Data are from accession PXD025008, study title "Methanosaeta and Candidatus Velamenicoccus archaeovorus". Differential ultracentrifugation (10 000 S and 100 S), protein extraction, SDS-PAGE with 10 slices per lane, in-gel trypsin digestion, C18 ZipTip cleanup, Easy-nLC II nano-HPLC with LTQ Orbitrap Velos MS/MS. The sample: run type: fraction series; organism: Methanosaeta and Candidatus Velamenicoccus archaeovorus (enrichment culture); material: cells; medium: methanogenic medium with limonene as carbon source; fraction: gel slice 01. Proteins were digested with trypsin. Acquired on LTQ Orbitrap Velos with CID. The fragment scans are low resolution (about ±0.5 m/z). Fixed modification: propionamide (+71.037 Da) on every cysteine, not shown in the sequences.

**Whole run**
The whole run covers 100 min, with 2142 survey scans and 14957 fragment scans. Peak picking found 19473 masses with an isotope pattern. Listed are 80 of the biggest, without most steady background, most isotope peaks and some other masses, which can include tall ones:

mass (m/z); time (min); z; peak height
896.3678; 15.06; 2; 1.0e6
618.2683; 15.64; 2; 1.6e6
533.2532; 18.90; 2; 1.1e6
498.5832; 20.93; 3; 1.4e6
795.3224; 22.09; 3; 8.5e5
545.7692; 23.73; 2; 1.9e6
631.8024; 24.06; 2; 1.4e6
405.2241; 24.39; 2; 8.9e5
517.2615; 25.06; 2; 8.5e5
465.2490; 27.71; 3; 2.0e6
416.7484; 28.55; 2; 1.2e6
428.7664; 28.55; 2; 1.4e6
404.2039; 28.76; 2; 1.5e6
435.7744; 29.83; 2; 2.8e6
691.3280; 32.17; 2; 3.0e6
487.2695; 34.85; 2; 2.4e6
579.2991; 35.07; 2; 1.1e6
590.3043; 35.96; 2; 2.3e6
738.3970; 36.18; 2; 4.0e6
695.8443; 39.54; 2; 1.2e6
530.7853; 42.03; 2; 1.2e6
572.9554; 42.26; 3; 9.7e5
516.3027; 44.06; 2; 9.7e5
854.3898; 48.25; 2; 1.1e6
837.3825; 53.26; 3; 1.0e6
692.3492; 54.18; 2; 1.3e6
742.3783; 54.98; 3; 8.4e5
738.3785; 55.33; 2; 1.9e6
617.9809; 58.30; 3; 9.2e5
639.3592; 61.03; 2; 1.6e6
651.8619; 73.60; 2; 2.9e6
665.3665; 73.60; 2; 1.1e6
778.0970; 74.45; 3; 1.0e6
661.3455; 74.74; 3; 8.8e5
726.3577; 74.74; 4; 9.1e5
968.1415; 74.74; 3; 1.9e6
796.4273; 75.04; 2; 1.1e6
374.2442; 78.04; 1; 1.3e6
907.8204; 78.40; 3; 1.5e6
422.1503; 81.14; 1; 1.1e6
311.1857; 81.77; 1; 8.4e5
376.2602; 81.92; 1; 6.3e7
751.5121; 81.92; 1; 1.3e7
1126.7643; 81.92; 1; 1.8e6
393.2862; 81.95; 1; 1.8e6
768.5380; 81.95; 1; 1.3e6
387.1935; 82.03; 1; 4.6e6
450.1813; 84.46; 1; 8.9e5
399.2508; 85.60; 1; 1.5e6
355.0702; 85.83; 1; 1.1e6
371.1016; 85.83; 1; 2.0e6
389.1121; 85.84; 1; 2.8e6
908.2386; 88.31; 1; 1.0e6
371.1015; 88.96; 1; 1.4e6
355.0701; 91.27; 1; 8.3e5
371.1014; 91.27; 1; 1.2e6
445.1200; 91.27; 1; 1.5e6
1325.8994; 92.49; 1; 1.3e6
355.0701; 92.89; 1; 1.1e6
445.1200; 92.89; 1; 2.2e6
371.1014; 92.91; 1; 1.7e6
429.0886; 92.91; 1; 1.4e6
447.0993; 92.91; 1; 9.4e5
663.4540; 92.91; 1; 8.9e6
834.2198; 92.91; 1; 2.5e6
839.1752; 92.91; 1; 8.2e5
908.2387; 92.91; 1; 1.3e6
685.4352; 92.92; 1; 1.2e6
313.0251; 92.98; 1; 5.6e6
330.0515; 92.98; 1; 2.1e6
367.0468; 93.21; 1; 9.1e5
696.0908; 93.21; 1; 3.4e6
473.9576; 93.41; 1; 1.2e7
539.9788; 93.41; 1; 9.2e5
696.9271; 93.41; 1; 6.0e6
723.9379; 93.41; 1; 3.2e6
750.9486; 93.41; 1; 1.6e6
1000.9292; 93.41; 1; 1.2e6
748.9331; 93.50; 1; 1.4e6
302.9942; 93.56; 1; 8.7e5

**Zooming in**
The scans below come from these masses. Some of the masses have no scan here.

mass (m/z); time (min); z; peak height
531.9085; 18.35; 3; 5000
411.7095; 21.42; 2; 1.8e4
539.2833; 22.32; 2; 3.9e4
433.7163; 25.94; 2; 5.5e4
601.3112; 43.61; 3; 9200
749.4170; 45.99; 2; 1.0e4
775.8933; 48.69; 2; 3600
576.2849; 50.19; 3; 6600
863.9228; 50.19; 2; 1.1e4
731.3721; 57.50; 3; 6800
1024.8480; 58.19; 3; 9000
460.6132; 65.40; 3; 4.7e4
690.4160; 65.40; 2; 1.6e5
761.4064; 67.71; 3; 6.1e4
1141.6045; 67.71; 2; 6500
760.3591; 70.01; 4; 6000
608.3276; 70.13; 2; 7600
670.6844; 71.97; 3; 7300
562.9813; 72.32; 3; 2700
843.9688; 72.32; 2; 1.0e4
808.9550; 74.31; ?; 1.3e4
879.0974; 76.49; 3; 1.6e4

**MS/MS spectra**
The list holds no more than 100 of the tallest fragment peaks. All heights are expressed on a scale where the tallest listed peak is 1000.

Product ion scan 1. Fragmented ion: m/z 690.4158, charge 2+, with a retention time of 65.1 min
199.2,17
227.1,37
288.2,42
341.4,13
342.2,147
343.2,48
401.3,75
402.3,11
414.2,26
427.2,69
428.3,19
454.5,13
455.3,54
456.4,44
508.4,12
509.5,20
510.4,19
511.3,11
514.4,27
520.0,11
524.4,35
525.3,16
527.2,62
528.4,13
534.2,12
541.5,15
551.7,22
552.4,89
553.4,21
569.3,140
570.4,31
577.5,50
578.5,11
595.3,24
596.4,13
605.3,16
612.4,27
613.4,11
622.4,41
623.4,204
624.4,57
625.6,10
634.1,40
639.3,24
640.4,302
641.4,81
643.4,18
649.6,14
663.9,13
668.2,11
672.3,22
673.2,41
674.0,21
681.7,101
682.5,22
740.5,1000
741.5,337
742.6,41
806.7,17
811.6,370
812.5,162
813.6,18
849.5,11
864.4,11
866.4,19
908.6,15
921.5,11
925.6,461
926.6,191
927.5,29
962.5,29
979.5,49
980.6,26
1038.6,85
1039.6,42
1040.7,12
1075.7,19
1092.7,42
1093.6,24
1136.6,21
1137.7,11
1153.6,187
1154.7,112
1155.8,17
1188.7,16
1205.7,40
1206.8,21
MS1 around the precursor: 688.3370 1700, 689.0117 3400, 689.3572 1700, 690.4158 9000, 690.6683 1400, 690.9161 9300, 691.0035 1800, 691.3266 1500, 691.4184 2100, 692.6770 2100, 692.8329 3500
Peaks accounted for:
ion	m/z
y2	288.2
y3	401.3
y4	514.4
y6	740.5
y7	811.6
y8	925.6
y9	1038.6
y10	1153.6
y10²⁺	577.5
b2	227.1
b3	342.2
b4	455.3
b5	569.3
b6	640.4
b9	979.5
b10	1092.7
b11	1205.7
y10-NH3	1136.6
b5-NH3	552.4
b6-H2O	622.4
b6-NH3	623.4
b9-NH3	962.5
a4	427.2
a6	612.4
prec-H2O²⁺	681.7
y3 iso1	402.3
b5-NH3 iso1	553.4
b5 iso1	570.4
b6-NH3 iso1	624.4
b6 iso1	641.4
y6 iso1	741.5
y7 iso1	812.5
y8 iso1	926.6
b9 iso1	980.6
y9 iso1	1039.6
b10 iso1	1093.6
y10-NH3 iso1	1137.7
y10 iso1	1154.7
b11 iso1	1206.8
Likeliest peptide: LLDLNAPEIIIR
Certainty: 99%

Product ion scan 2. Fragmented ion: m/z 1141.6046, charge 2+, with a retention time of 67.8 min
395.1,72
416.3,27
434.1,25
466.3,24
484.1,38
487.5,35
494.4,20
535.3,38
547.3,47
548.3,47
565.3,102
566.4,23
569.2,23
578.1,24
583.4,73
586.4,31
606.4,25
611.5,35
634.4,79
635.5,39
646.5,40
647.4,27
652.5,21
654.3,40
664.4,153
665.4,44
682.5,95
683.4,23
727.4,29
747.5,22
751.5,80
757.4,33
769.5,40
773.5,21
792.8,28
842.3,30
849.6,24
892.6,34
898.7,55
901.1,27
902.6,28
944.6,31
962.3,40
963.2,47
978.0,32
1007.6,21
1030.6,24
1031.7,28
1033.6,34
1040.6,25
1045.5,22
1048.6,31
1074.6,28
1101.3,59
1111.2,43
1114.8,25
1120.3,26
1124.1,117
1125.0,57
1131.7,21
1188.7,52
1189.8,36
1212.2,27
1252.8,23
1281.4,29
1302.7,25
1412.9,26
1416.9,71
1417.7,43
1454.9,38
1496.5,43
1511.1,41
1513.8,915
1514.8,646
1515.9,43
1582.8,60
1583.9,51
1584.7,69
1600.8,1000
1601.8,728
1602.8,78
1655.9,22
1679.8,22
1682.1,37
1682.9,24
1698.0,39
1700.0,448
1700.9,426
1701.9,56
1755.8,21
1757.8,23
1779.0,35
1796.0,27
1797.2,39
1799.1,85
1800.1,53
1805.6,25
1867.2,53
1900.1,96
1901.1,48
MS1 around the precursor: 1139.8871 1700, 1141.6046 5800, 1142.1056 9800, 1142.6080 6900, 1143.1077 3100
Peaks accounted for:
ion	m/z
y4	416.3
y5	487.5
y6	586.4
y9	1030.6
y10	1131.7
y11	1188.7
y12	1302.7
y13	1416.9
y14	1513.8
y15	1600.8
y16	1700.0
y17	1799.1
y18	1900.1
b6	583.4
b7	682.5
b8	769.5
b13	1252.8
b17	1796.0
y15-H2O	1582.8
b5-H2O	466.3
b6-H2O	565.3
b7-H2O	664.4
b8-H2O	751.5
b16-NH3	1679.8
b17-NH3	1779.0
b7-H2O iso1	665.4
b7 iso1	683.4
y11 iso1	1189.8
y13 iso1	1417.7
y14 iso1	1514.8
y15 iso1	1601.8
y16 iso1	1700.9
y17 iso1	1800.1
y18 iso1	1901.1
Likeliest peptide: APTITVVSPNNGTEEWVAGLVK
Certainty: 99%

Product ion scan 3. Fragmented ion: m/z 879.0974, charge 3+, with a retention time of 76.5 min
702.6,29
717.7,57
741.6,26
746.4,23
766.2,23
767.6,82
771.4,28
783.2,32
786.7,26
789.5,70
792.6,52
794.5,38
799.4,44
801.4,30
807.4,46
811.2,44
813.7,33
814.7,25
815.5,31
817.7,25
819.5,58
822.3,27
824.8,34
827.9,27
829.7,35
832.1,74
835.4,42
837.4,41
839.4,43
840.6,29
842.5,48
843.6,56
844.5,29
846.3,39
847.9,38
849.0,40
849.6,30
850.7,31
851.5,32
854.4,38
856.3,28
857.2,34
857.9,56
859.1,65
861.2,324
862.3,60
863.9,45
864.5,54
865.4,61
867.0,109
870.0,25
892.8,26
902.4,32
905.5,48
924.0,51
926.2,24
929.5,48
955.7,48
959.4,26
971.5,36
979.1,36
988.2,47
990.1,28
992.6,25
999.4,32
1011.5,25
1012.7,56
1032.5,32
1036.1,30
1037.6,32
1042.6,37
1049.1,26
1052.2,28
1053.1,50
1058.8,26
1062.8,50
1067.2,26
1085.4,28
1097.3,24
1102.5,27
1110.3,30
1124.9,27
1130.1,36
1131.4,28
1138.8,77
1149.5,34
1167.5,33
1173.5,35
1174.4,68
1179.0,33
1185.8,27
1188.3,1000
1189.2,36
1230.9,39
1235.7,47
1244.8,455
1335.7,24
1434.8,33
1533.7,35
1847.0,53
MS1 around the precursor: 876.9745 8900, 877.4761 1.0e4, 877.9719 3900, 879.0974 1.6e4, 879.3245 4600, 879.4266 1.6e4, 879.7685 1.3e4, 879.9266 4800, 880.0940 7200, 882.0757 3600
Peaks accounted for:
ion	m/z
y7	789.5
y10	1102.5
b8	801.4
b9	929.5
b12	1335.7
b13	1434.8
b14	1533.7
b14²⁺	767.6
b16²⁺	867.0
b17	1847.0
b22²⁺	1188.3
b23²⁺	1244.8
Likeliest peptide: SELALTEGQFMQVVEALQEDGVLE
Certainty: 90%

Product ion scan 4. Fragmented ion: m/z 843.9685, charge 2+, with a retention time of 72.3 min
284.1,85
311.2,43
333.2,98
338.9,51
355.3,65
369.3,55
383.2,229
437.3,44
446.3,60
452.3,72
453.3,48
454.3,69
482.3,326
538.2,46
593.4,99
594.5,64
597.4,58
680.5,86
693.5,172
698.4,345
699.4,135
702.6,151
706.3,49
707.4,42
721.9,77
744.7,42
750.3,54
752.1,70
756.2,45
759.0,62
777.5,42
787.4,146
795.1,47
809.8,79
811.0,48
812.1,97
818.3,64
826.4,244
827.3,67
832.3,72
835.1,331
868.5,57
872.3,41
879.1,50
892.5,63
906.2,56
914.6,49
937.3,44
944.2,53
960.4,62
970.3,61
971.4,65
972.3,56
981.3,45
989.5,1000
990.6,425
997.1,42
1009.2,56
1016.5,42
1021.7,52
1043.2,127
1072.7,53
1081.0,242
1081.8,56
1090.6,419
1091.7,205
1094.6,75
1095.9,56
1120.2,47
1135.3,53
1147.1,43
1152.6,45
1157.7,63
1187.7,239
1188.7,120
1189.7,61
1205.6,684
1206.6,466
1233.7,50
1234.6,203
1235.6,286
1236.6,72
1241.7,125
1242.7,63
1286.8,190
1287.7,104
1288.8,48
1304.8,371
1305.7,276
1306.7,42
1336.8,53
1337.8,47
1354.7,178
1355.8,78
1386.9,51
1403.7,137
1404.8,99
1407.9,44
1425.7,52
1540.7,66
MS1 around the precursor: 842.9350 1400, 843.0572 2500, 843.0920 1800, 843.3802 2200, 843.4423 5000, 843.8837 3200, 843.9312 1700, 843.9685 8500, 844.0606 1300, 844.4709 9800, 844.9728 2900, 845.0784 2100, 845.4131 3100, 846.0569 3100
Peaks accounted for:
ion	m/z
y3	333.2
y4	446.3
y5	593.4
y6	706.3
y9	989.5
y10	1090.6
y11	1205.6
y12	1304.8
y13	1403.7
y13²⁺	702.6
y14²⁺	759.0
b3	284.1
b4	383.2
b5	482.3
b6	597.4
b7	698.4
b11	1094.6
b12	1241.7
b13	1354.7
b14	1425.7
b15	1540.7
y11-H2O	1187.7
y13-H2O²⁺	693.5
b7-H2O	680.5
b13-H2O	1336.8
b14-H2O	1407.9
a4	355.3
a5	454.3
prec-H2O²⁺	835.1
b7 iso1	699.4
y9 iso1	990.6
y10 iso1	1091.7
y11-H2O iso1	1188.7
y11 iso1	1206.6
b12 iso1	1242.7
y12 iso1	1305.7
b13-H2O iso1	1337.8
b13 iso1	1355.8
y13 iso1	1404.8
Likeliest peptide: GLIVVDTPDALFIADK
Certainty: 99%

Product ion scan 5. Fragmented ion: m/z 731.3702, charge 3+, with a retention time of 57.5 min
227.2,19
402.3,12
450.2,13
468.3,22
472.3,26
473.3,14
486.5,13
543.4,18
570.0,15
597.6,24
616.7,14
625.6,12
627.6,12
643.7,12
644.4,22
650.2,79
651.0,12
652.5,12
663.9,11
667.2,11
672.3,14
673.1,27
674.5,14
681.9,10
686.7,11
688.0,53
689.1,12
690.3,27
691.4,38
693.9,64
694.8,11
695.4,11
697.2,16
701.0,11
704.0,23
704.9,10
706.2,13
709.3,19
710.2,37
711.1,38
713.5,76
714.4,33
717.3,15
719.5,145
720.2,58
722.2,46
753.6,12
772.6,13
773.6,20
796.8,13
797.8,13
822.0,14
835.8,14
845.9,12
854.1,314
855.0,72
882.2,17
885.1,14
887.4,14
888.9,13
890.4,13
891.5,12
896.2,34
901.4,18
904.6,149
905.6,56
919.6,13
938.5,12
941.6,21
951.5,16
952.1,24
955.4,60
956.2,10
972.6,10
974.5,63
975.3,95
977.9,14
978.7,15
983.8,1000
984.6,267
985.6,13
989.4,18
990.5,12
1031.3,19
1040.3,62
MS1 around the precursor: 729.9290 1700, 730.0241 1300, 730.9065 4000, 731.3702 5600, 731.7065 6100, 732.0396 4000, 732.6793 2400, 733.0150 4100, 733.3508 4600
Peaks accounted for:
ion	m/z
y14²⁺	854.1
y15²⁺	904.6
y17²⁺	983.8
y18²⁺	1040.3
y17-H2O²⁺	974.5
y17-NH3²⁺	975.3
b5-H2O	468.3
Likeliest peptide: ILGTTPENIAM(+15.99)AEDRELFR
Certainty: 85%

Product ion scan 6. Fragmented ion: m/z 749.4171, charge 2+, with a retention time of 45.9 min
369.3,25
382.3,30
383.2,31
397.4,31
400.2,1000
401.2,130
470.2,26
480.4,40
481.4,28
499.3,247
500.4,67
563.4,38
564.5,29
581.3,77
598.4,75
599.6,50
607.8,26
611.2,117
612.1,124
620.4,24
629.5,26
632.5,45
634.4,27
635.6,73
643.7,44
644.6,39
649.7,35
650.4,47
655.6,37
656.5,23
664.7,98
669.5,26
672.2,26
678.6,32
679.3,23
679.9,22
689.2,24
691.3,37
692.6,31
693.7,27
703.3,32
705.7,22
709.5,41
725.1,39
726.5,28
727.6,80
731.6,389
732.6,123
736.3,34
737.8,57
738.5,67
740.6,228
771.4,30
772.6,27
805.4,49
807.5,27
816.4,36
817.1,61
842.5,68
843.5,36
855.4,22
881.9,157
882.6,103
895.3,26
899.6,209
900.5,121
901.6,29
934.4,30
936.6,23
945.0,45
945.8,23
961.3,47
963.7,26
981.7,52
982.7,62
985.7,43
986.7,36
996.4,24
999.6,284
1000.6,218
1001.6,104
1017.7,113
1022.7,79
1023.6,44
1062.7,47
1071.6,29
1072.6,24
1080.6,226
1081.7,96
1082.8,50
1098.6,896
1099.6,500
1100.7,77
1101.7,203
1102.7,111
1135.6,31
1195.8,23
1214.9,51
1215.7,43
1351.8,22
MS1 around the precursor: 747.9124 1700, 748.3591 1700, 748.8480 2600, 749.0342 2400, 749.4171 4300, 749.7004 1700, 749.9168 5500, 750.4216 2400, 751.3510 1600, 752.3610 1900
Peaks accounted for:
ion	m/z
y4	400.2
y5	499.3
y6	598.4
y8	842.5
y9	899.6
y11	1101.7
y13²⁺	664.7
b4	397.4
b8	771.4
b9	900.5
b10	999.6
b11	1098.6
b12	1195.8
y4-H2O	382.3
y4-NH3	383.2
y7-H2O	709.5
b5-H2O	480.4
b11-H2O	1080.6
a4	369.3
prec-H2O²⁺	740.6
y4 iso1	401.2
y5 iso1	500.4
y8 iso1	843.5
b9 iso1	901.6
b11-H2O iso1	1081.7
b11 iso1	1099.6
y11 iso1	1102.7
Likeliest peptide: VALLTTGDEVVPAGR
Certainty: 99%

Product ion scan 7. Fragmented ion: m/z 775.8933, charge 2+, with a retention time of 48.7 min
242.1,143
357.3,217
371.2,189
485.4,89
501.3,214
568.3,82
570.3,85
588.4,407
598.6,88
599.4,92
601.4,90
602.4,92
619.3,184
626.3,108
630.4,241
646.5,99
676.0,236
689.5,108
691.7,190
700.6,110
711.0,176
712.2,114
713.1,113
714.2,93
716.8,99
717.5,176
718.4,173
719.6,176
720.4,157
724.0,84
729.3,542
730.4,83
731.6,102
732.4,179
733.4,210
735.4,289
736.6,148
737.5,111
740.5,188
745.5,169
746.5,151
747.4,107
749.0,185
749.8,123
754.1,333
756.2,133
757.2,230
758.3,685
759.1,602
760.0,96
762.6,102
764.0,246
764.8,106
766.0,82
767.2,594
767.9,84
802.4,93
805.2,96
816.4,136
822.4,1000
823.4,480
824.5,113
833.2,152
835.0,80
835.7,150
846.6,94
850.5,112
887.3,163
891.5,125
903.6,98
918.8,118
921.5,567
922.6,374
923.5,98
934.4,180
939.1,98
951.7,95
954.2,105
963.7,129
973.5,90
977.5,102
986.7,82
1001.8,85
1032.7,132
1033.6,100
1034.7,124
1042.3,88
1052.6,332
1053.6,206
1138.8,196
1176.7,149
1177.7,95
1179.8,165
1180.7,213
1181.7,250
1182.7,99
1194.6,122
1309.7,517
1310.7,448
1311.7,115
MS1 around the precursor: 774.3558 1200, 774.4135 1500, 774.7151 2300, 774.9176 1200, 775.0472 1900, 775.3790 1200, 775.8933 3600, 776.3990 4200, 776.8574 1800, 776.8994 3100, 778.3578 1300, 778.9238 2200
Peaks accounted for:
ion	m/z
y3	357.3
y5	501.3
y6	588.4
y7	735.4
y8	822.4
y9	921.5
y10	1052.6
y11	1180.7
y12	1309.7
y13²⁺	719.6
b3	371.2
b5	630.4
b6	729.3
b7	816.4
b11	1194.6
y9-H2O	903.6
a5	602.4
prec-H2O²⁺	767.2
b6 iso1	730.4
y7 iso1	736.6
y8 iso1	823.4
y9 iso1	922.6
y10 iso1	1053.6
y12 iso1	1310.7
Likeliest peptide: LQEQMVSFSGSPLK
Certainty: 90%

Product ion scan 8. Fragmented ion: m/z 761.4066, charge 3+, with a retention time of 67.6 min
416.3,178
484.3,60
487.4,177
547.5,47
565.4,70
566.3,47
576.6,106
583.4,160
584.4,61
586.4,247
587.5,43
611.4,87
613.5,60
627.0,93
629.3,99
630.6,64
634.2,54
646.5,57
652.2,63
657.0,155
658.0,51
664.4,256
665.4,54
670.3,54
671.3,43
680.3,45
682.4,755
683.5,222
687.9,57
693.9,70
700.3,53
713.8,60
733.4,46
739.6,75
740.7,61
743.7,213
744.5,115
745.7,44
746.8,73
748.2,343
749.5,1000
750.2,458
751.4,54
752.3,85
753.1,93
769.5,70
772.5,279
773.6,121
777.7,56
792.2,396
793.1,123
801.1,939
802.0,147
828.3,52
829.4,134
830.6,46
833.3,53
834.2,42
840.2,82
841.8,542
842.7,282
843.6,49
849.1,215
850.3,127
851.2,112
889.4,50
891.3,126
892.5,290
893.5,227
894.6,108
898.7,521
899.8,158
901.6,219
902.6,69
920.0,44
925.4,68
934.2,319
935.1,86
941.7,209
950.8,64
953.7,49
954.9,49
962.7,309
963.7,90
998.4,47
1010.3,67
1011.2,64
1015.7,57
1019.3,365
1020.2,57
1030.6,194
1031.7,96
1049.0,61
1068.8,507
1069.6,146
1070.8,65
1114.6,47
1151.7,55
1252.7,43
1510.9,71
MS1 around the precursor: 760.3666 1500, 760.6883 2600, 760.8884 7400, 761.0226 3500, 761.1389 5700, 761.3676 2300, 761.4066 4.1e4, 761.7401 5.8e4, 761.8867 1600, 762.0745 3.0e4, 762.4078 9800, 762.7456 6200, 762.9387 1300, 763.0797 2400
Same neutral mass as scan 2, at another charge and at about the same time. Shared peaks include that scan's b6, b7, b8, b13, y4, y5, y6 and y9.
Peaks accounted for:
ion	m/z
y4	416.3
y5	487.4
y6	586.4
y7	772.5
y8	901.6
y9	1030.6
y15²⁺	801.1
b5	484.3
b6	583.4
b7	682.4
b8	769.5
b12	1151.7
b12²⁺	576.6
b13	1252.7
b13²⁺	627.0
b15	1510.9
b16²⁺	849.1
b17²⁺	898.7
b18²⁺	934.2
b19²⁺	962.7
b20²⁺	1019.3
b21²⁺	1068.8
y10-NH3	1114.6
y18-H2O²⁺	941.7
b6-H2O	565.4
b7-H2O	664.4
b16-H2O²⁺	840.2
b6 iso1	584.4
y6 iso1	587.5
b7-H2O iso1	665.4
b7 iso1	683.5
y7 iso1	773.6
y8 iso1	902.6
y9 iso1	1031.7
Likeliest peptide: APTITVVSPNNGTEEWVAGLVK
Certainty: 99%

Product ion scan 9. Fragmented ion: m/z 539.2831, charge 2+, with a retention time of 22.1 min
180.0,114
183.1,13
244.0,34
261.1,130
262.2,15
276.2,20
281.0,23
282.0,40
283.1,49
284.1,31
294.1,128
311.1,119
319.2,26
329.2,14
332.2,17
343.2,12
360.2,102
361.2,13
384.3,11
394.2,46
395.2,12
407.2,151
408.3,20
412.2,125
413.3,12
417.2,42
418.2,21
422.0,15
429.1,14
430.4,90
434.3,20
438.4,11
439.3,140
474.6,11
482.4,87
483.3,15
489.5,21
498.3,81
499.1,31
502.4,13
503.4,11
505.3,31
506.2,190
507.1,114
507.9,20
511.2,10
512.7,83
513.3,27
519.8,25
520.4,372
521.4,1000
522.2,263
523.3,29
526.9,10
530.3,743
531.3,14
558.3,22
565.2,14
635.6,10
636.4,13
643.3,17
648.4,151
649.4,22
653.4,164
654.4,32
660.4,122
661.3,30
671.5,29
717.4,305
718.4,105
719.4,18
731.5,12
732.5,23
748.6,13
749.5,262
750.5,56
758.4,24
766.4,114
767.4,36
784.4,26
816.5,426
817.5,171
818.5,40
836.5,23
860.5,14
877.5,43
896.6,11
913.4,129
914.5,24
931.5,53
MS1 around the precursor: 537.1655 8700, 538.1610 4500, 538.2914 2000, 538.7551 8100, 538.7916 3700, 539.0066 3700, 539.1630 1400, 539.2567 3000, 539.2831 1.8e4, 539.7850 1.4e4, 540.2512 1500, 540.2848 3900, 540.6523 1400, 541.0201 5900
Peaks accounted for:
ion	m/z
y2	294.1
y3	407.2
y4	520.4
y4²⁺	261.1
y5	648.4
y6	749.5
y7	877.5
y7²⁺	439.3
b4	430.4
b5	558.3
b6	671.5
b7	784.4
y6-NH3	732.5
b3-H2O	311.1
b4-H2O	412.2
b6-H2O	653.4
b7-H2O	766.4
b8-H2O	913.4
prec-H2O²⁺	530.3
y3 iso1	408.3
y5 iso1	649.4
y6 iso1	750.5
Likeliest peptide: EAQTQLLM(+15.99)K
Certainty: 99%

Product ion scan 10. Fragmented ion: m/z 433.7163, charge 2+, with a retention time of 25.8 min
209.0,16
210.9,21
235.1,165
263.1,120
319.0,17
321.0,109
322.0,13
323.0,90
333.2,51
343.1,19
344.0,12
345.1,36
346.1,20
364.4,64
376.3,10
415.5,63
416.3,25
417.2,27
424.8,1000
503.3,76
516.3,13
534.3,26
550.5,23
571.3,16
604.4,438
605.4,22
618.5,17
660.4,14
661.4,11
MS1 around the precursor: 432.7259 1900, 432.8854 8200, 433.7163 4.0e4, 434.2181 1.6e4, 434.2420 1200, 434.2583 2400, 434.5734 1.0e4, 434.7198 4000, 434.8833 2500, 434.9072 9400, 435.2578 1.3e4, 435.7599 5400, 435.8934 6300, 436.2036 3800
Peaks accounted for:
ion	m/z
y3	333.2
y5	503.3
y6	604.4
b2	263.1
b5	534.3
b4-H2O	417.2
a2	235.1
prec-H2O²⁺	424.8
y6 iso1	605.4
Likeliest peptide: DFTAVGEK
Certainty: 75%

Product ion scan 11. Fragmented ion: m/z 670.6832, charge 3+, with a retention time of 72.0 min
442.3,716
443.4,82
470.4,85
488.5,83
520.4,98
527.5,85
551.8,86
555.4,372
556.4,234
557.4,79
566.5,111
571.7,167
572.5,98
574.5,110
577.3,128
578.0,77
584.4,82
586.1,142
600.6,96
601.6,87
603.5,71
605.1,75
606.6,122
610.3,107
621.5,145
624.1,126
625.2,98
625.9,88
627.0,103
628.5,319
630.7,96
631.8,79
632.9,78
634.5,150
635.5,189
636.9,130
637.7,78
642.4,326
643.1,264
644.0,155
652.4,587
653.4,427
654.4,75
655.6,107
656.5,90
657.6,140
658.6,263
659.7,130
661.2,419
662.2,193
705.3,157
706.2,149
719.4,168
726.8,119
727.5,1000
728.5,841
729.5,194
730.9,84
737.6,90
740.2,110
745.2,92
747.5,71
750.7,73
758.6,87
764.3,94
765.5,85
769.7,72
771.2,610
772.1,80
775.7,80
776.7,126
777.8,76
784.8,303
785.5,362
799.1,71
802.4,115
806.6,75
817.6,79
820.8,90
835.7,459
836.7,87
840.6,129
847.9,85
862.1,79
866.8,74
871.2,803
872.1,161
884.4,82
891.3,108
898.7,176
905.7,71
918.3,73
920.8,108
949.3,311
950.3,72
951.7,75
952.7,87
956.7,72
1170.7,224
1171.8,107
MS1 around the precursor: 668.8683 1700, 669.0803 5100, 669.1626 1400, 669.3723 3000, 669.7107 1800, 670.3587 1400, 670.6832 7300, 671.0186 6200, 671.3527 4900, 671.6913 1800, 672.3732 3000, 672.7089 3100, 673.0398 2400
Peaks accounted for:
ion	m/z
y4	442.3
y5	555.4
y7	727.5
y8	840.6
y10²⁺	566.5
y11²⁺	624.1
y12²⁺	705.3
y13²⁺	771.2
y14²⁺	835.7
y15²⁺	871.2
y16²⁺	920.8
y17²⁺	949.3
b5	470.4
b7	764.3
b10	1170.7
b10²⁺	586.1
b11²⁺	642.4
b14²⁺	784.8
y4 iso1	443.4
b10 iso1	1171.8
Likeliest peptide: IGVAEMYDKYLGDIPGIR
Certainty: 99%

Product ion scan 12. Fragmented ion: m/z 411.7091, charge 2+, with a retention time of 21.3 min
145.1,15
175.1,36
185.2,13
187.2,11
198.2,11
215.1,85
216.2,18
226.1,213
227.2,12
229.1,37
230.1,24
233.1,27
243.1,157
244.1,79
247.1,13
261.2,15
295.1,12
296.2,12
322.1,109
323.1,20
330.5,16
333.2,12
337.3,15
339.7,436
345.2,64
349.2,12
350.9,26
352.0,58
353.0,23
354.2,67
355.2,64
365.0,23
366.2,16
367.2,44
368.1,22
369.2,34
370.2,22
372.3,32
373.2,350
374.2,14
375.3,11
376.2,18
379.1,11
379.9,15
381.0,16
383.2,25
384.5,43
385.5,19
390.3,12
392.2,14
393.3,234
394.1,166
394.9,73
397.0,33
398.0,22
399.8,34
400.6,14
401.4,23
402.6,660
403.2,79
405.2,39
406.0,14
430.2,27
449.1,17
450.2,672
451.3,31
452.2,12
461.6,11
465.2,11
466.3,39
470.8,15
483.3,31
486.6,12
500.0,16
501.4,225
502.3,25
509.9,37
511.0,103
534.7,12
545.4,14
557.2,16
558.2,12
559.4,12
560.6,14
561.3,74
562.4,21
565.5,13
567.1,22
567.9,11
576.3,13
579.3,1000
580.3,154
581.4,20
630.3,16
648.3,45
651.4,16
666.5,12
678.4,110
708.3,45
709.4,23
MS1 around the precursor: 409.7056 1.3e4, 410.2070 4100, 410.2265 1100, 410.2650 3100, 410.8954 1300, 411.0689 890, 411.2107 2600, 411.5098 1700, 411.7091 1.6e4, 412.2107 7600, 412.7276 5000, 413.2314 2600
Peaks accounted for:
ion	m/z
y1	175.1
y2	322.1
y3	393.3
y4	450.2
y5	579.3
y6	678.4
y6²⁺	339.7
b4	373.2
b5	430.2
b6	501.4
b7	648.3
y5-H2O	561.3
b3-H2O	226.1
b6-H2O	483.3
a4	345.2
prec-H2O²⁺	402.6
b4 iso1	374.2
y4 iso1	451.3
b6 iso1	502.3
y5 iso1	580.3
Likeliest peptide: GSVEGAFR
Certainty: 99%

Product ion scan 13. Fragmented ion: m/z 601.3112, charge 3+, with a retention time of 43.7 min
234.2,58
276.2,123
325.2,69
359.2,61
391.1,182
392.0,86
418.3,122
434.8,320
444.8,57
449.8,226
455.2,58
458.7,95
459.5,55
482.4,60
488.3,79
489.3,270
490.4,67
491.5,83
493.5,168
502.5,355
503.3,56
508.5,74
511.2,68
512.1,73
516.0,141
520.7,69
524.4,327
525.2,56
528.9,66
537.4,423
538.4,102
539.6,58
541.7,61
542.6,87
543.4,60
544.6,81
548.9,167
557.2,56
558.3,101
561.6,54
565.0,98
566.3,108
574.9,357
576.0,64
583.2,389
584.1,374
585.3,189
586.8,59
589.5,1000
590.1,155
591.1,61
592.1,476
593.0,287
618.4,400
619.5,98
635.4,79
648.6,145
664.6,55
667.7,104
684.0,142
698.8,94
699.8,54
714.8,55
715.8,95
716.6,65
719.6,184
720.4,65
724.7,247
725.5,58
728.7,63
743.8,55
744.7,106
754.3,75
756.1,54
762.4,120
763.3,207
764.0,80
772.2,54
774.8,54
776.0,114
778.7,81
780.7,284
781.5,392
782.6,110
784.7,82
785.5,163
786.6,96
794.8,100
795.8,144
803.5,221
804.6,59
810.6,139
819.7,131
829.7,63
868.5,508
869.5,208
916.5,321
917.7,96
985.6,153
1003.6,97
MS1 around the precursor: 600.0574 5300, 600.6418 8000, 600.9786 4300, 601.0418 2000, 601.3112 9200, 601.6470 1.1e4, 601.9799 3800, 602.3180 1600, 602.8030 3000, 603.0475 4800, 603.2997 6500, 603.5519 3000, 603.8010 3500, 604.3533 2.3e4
Peaks accounted for:
ion	m/z
y2	234.2
y4	418.3
y5	489.3
y6	618.4
y7	781.5
y8	868.5
y8²⁺	434.8
y9²⁺	491.5
y13²⁺	698.8
y14²⁺	780.7
b7-H2O	803.5
b9-H2O²⁺	502.5
b13-H2O²⁺	719.6
b14-H2O²⁺	776.0
y5 iso1	490.4
y6 iso1	619.5
y7 iso1	782.6
b7-H2O iso1	804.6
y8 iso1	869.5
Likeliest peptide: ELYKEGTISYEAALSK
Certainty: 99%

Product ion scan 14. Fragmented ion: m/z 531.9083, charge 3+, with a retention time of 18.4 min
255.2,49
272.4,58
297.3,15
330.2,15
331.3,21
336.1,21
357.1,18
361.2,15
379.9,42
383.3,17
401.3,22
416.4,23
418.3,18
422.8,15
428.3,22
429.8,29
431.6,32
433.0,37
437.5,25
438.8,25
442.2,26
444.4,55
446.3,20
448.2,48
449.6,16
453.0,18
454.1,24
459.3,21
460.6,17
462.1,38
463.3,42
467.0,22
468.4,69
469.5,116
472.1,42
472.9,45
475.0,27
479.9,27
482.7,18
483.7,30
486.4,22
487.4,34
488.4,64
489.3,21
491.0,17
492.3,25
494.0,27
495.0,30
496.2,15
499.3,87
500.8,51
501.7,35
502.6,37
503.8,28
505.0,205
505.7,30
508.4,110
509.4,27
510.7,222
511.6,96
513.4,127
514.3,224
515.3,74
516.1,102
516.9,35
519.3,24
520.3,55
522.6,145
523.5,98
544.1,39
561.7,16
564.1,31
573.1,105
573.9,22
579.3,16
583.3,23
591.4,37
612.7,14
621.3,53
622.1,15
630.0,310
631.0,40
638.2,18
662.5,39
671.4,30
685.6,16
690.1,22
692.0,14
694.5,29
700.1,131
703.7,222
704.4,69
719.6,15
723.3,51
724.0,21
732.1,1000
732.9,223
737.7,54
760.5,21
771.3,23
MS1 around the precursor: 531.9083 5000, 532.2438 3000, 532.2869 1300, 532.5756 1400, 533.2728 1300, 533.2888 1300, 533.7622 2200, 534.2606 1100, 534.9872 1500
Peaks accounted for:
ion	m/z
y2	331.3
y8²⁺	508.4
y9²⁺	573.1
y10²⁺	630.0
y11²⁺	703.7
y11³⁺	469.5
y12²⁺	732.1
b3	336.1
y8-H2O²⁺	499.3
Likeliest peptide: MGM(+15.99)NEQEVDNVRR
Certainty: 95%

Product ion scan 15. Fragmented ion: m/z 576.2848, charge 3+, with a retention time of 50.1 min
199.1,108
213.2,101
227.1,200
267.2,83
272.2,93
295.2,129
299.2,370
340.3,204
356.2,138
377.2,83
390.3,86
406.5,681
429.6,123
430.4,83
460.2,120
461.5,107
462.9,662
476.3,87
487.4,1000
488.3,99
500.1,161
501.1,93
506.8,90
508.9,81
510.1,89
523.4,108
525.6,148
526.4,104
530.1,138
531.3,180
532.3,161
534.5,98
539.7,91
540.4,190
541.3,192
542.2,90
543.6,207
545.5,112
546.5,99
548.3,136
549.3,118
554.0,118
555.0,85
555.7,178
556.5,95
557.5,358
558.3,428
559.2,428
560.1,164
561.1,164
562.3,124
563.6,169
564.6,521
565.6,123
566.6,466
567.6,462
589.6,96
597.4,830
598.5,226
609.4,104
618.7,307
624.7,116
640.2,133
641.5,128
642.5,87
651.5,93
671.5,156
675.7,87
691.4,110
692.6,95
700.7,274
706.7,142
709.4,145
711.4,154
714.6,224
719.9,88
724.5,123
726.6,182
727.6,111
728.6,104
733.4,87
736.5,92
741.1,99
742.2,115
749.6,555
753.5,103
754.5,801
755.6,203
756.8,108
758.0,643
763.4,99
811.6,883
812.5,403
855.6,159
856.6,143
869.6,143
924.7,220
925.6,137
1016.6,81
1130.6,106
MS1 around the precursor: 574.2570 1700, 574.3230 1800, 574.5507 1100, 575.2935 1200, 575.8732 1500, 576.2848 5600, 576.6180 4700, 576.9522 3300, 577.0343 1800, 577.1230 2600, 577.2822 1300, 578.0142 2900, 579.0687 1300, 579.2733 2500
Peaks accounted for:
ion	m/z
y2	272.2
y5	597.4
y5²⁺	299.2
y6	711.4
y8²⁺	487.4
y12²⁺	714.6
y13²⁺	758.0
b2	213.2
b7	754.5
b8	869.6
b9	1016.6
b9²⁺	508.9
b10	1130.6
b12²⁺	671.5
y5 iso1	598.5
b7 iso1	755.6
Likeliest peptide: LVSPEDIDFNPNNPR
Certainty: 99%

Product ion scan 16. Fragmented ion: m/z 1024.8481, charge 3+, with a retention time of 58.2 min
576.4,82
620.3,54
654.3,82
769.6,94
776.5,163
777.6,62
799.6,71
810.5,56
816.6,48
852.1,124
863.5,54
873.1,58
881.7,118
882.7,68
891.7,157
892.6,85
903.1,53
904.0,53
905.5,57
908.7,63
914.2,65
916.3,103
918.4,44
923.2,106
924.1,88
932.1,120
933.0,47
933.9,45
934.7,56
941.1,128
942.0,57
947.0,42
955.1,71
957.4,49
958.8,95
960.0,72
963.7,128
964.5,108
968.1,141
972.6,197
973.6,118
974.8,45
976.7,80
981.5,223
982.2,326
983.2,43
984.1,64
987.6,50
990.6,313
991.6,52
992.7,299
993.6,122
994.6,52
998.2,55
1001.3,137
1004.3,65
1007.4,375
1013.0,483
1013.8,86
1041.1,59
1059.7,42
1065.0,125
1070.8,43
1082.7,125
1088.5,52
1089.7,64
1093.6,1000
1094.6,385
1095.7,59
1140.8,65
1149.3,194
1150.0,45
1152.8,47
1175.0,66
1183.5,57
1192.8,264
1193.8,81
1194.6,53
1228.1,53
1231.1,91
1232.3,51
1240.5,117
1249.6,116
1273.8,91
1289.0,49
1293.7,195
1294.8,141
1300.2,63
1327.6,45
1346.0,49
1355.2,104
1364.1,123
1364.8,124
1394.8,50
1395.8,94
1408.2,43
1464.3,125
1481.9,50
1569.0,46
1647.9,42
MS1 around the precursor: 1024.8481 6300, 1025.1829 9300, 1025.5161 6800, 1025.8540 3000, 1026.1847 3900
Peaks accounted for:
ion	m/z
y5	576.4
y7	776.5
y8	891.7
y9	992.7
y10	1093.6
y12	1293.7
y13	1394.8
y14	1481.9
y15	1569.0
y24²⁺	1152.8
b6	654.3
b7	769.6
b9	987.6
b10	1088.5
b13	1273.8
b20²⁺	941.1
b21²⁺	990.6
b22²⁺	1041.1
b24²⁺	1149.3
b26²⁺	1249.6
b28²⁺	1364.1
b19-H2O²⁺	881.7
b20-H2O²⁺	932.1
b23-H2O²⁺	1082.7
y11 or b25²⁺	1192.8
y7 iso1	777.6
y8 iso1	892.6
y9 iso1	993.6
y10 iso1	1094.6
y12 iso1	1294.8
Likeliest peptide: LRDIGVDFATGGAGSSSSTTVTTDSITQSLK
Certainty: 99%

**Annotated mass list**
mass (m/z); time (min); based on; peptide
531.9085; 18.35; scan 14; MGM(+15.99)NEQEVDNVRR
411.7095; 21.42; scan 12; GSVEGAFR
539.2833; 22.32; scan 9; EAQTQLLM(+15.99)K
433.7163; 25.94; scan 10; DFTAVGEK (uncertain)
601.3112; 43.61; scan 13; ELYKEGTISYEAALSK
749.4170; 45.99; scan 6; VALLTTGDEVVPAGR
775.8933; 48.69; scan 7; LQEQMVSFSGSPLK
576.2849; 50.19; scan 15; LVSPEDIDFNPNNPR
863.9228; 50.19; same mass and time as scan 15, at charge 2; LVSPEDIDFNPNNPR
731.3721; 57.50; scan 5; ILGTTPENIAM(+15.99)AEDRELFR
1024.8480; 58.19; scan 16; LRDIGVDFATGGAGSSSSTTVTTDSITQSLK
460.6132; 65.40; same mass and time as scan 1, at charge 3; LLDLNAPEIIIR
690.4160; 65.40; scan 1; LLDLNAPEIIIR
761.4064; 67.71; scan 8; APTITVVSPNNGTEEWVAGLVK
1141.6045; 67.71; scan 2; APTITVVSPNNGTEEWVAGLVK
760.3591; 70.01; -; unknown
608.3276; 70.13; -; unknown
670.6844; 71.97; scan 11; IGVAEMYDKYLGDIPGIR
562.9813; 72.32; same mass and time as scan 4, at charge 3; GLIVVDTPDALFIADK
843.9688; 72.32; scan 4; GLIVVDTPDALFIADK
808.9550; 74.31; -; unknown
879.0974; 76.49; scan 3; SELALTEGQFMQVVEALQEDGVLE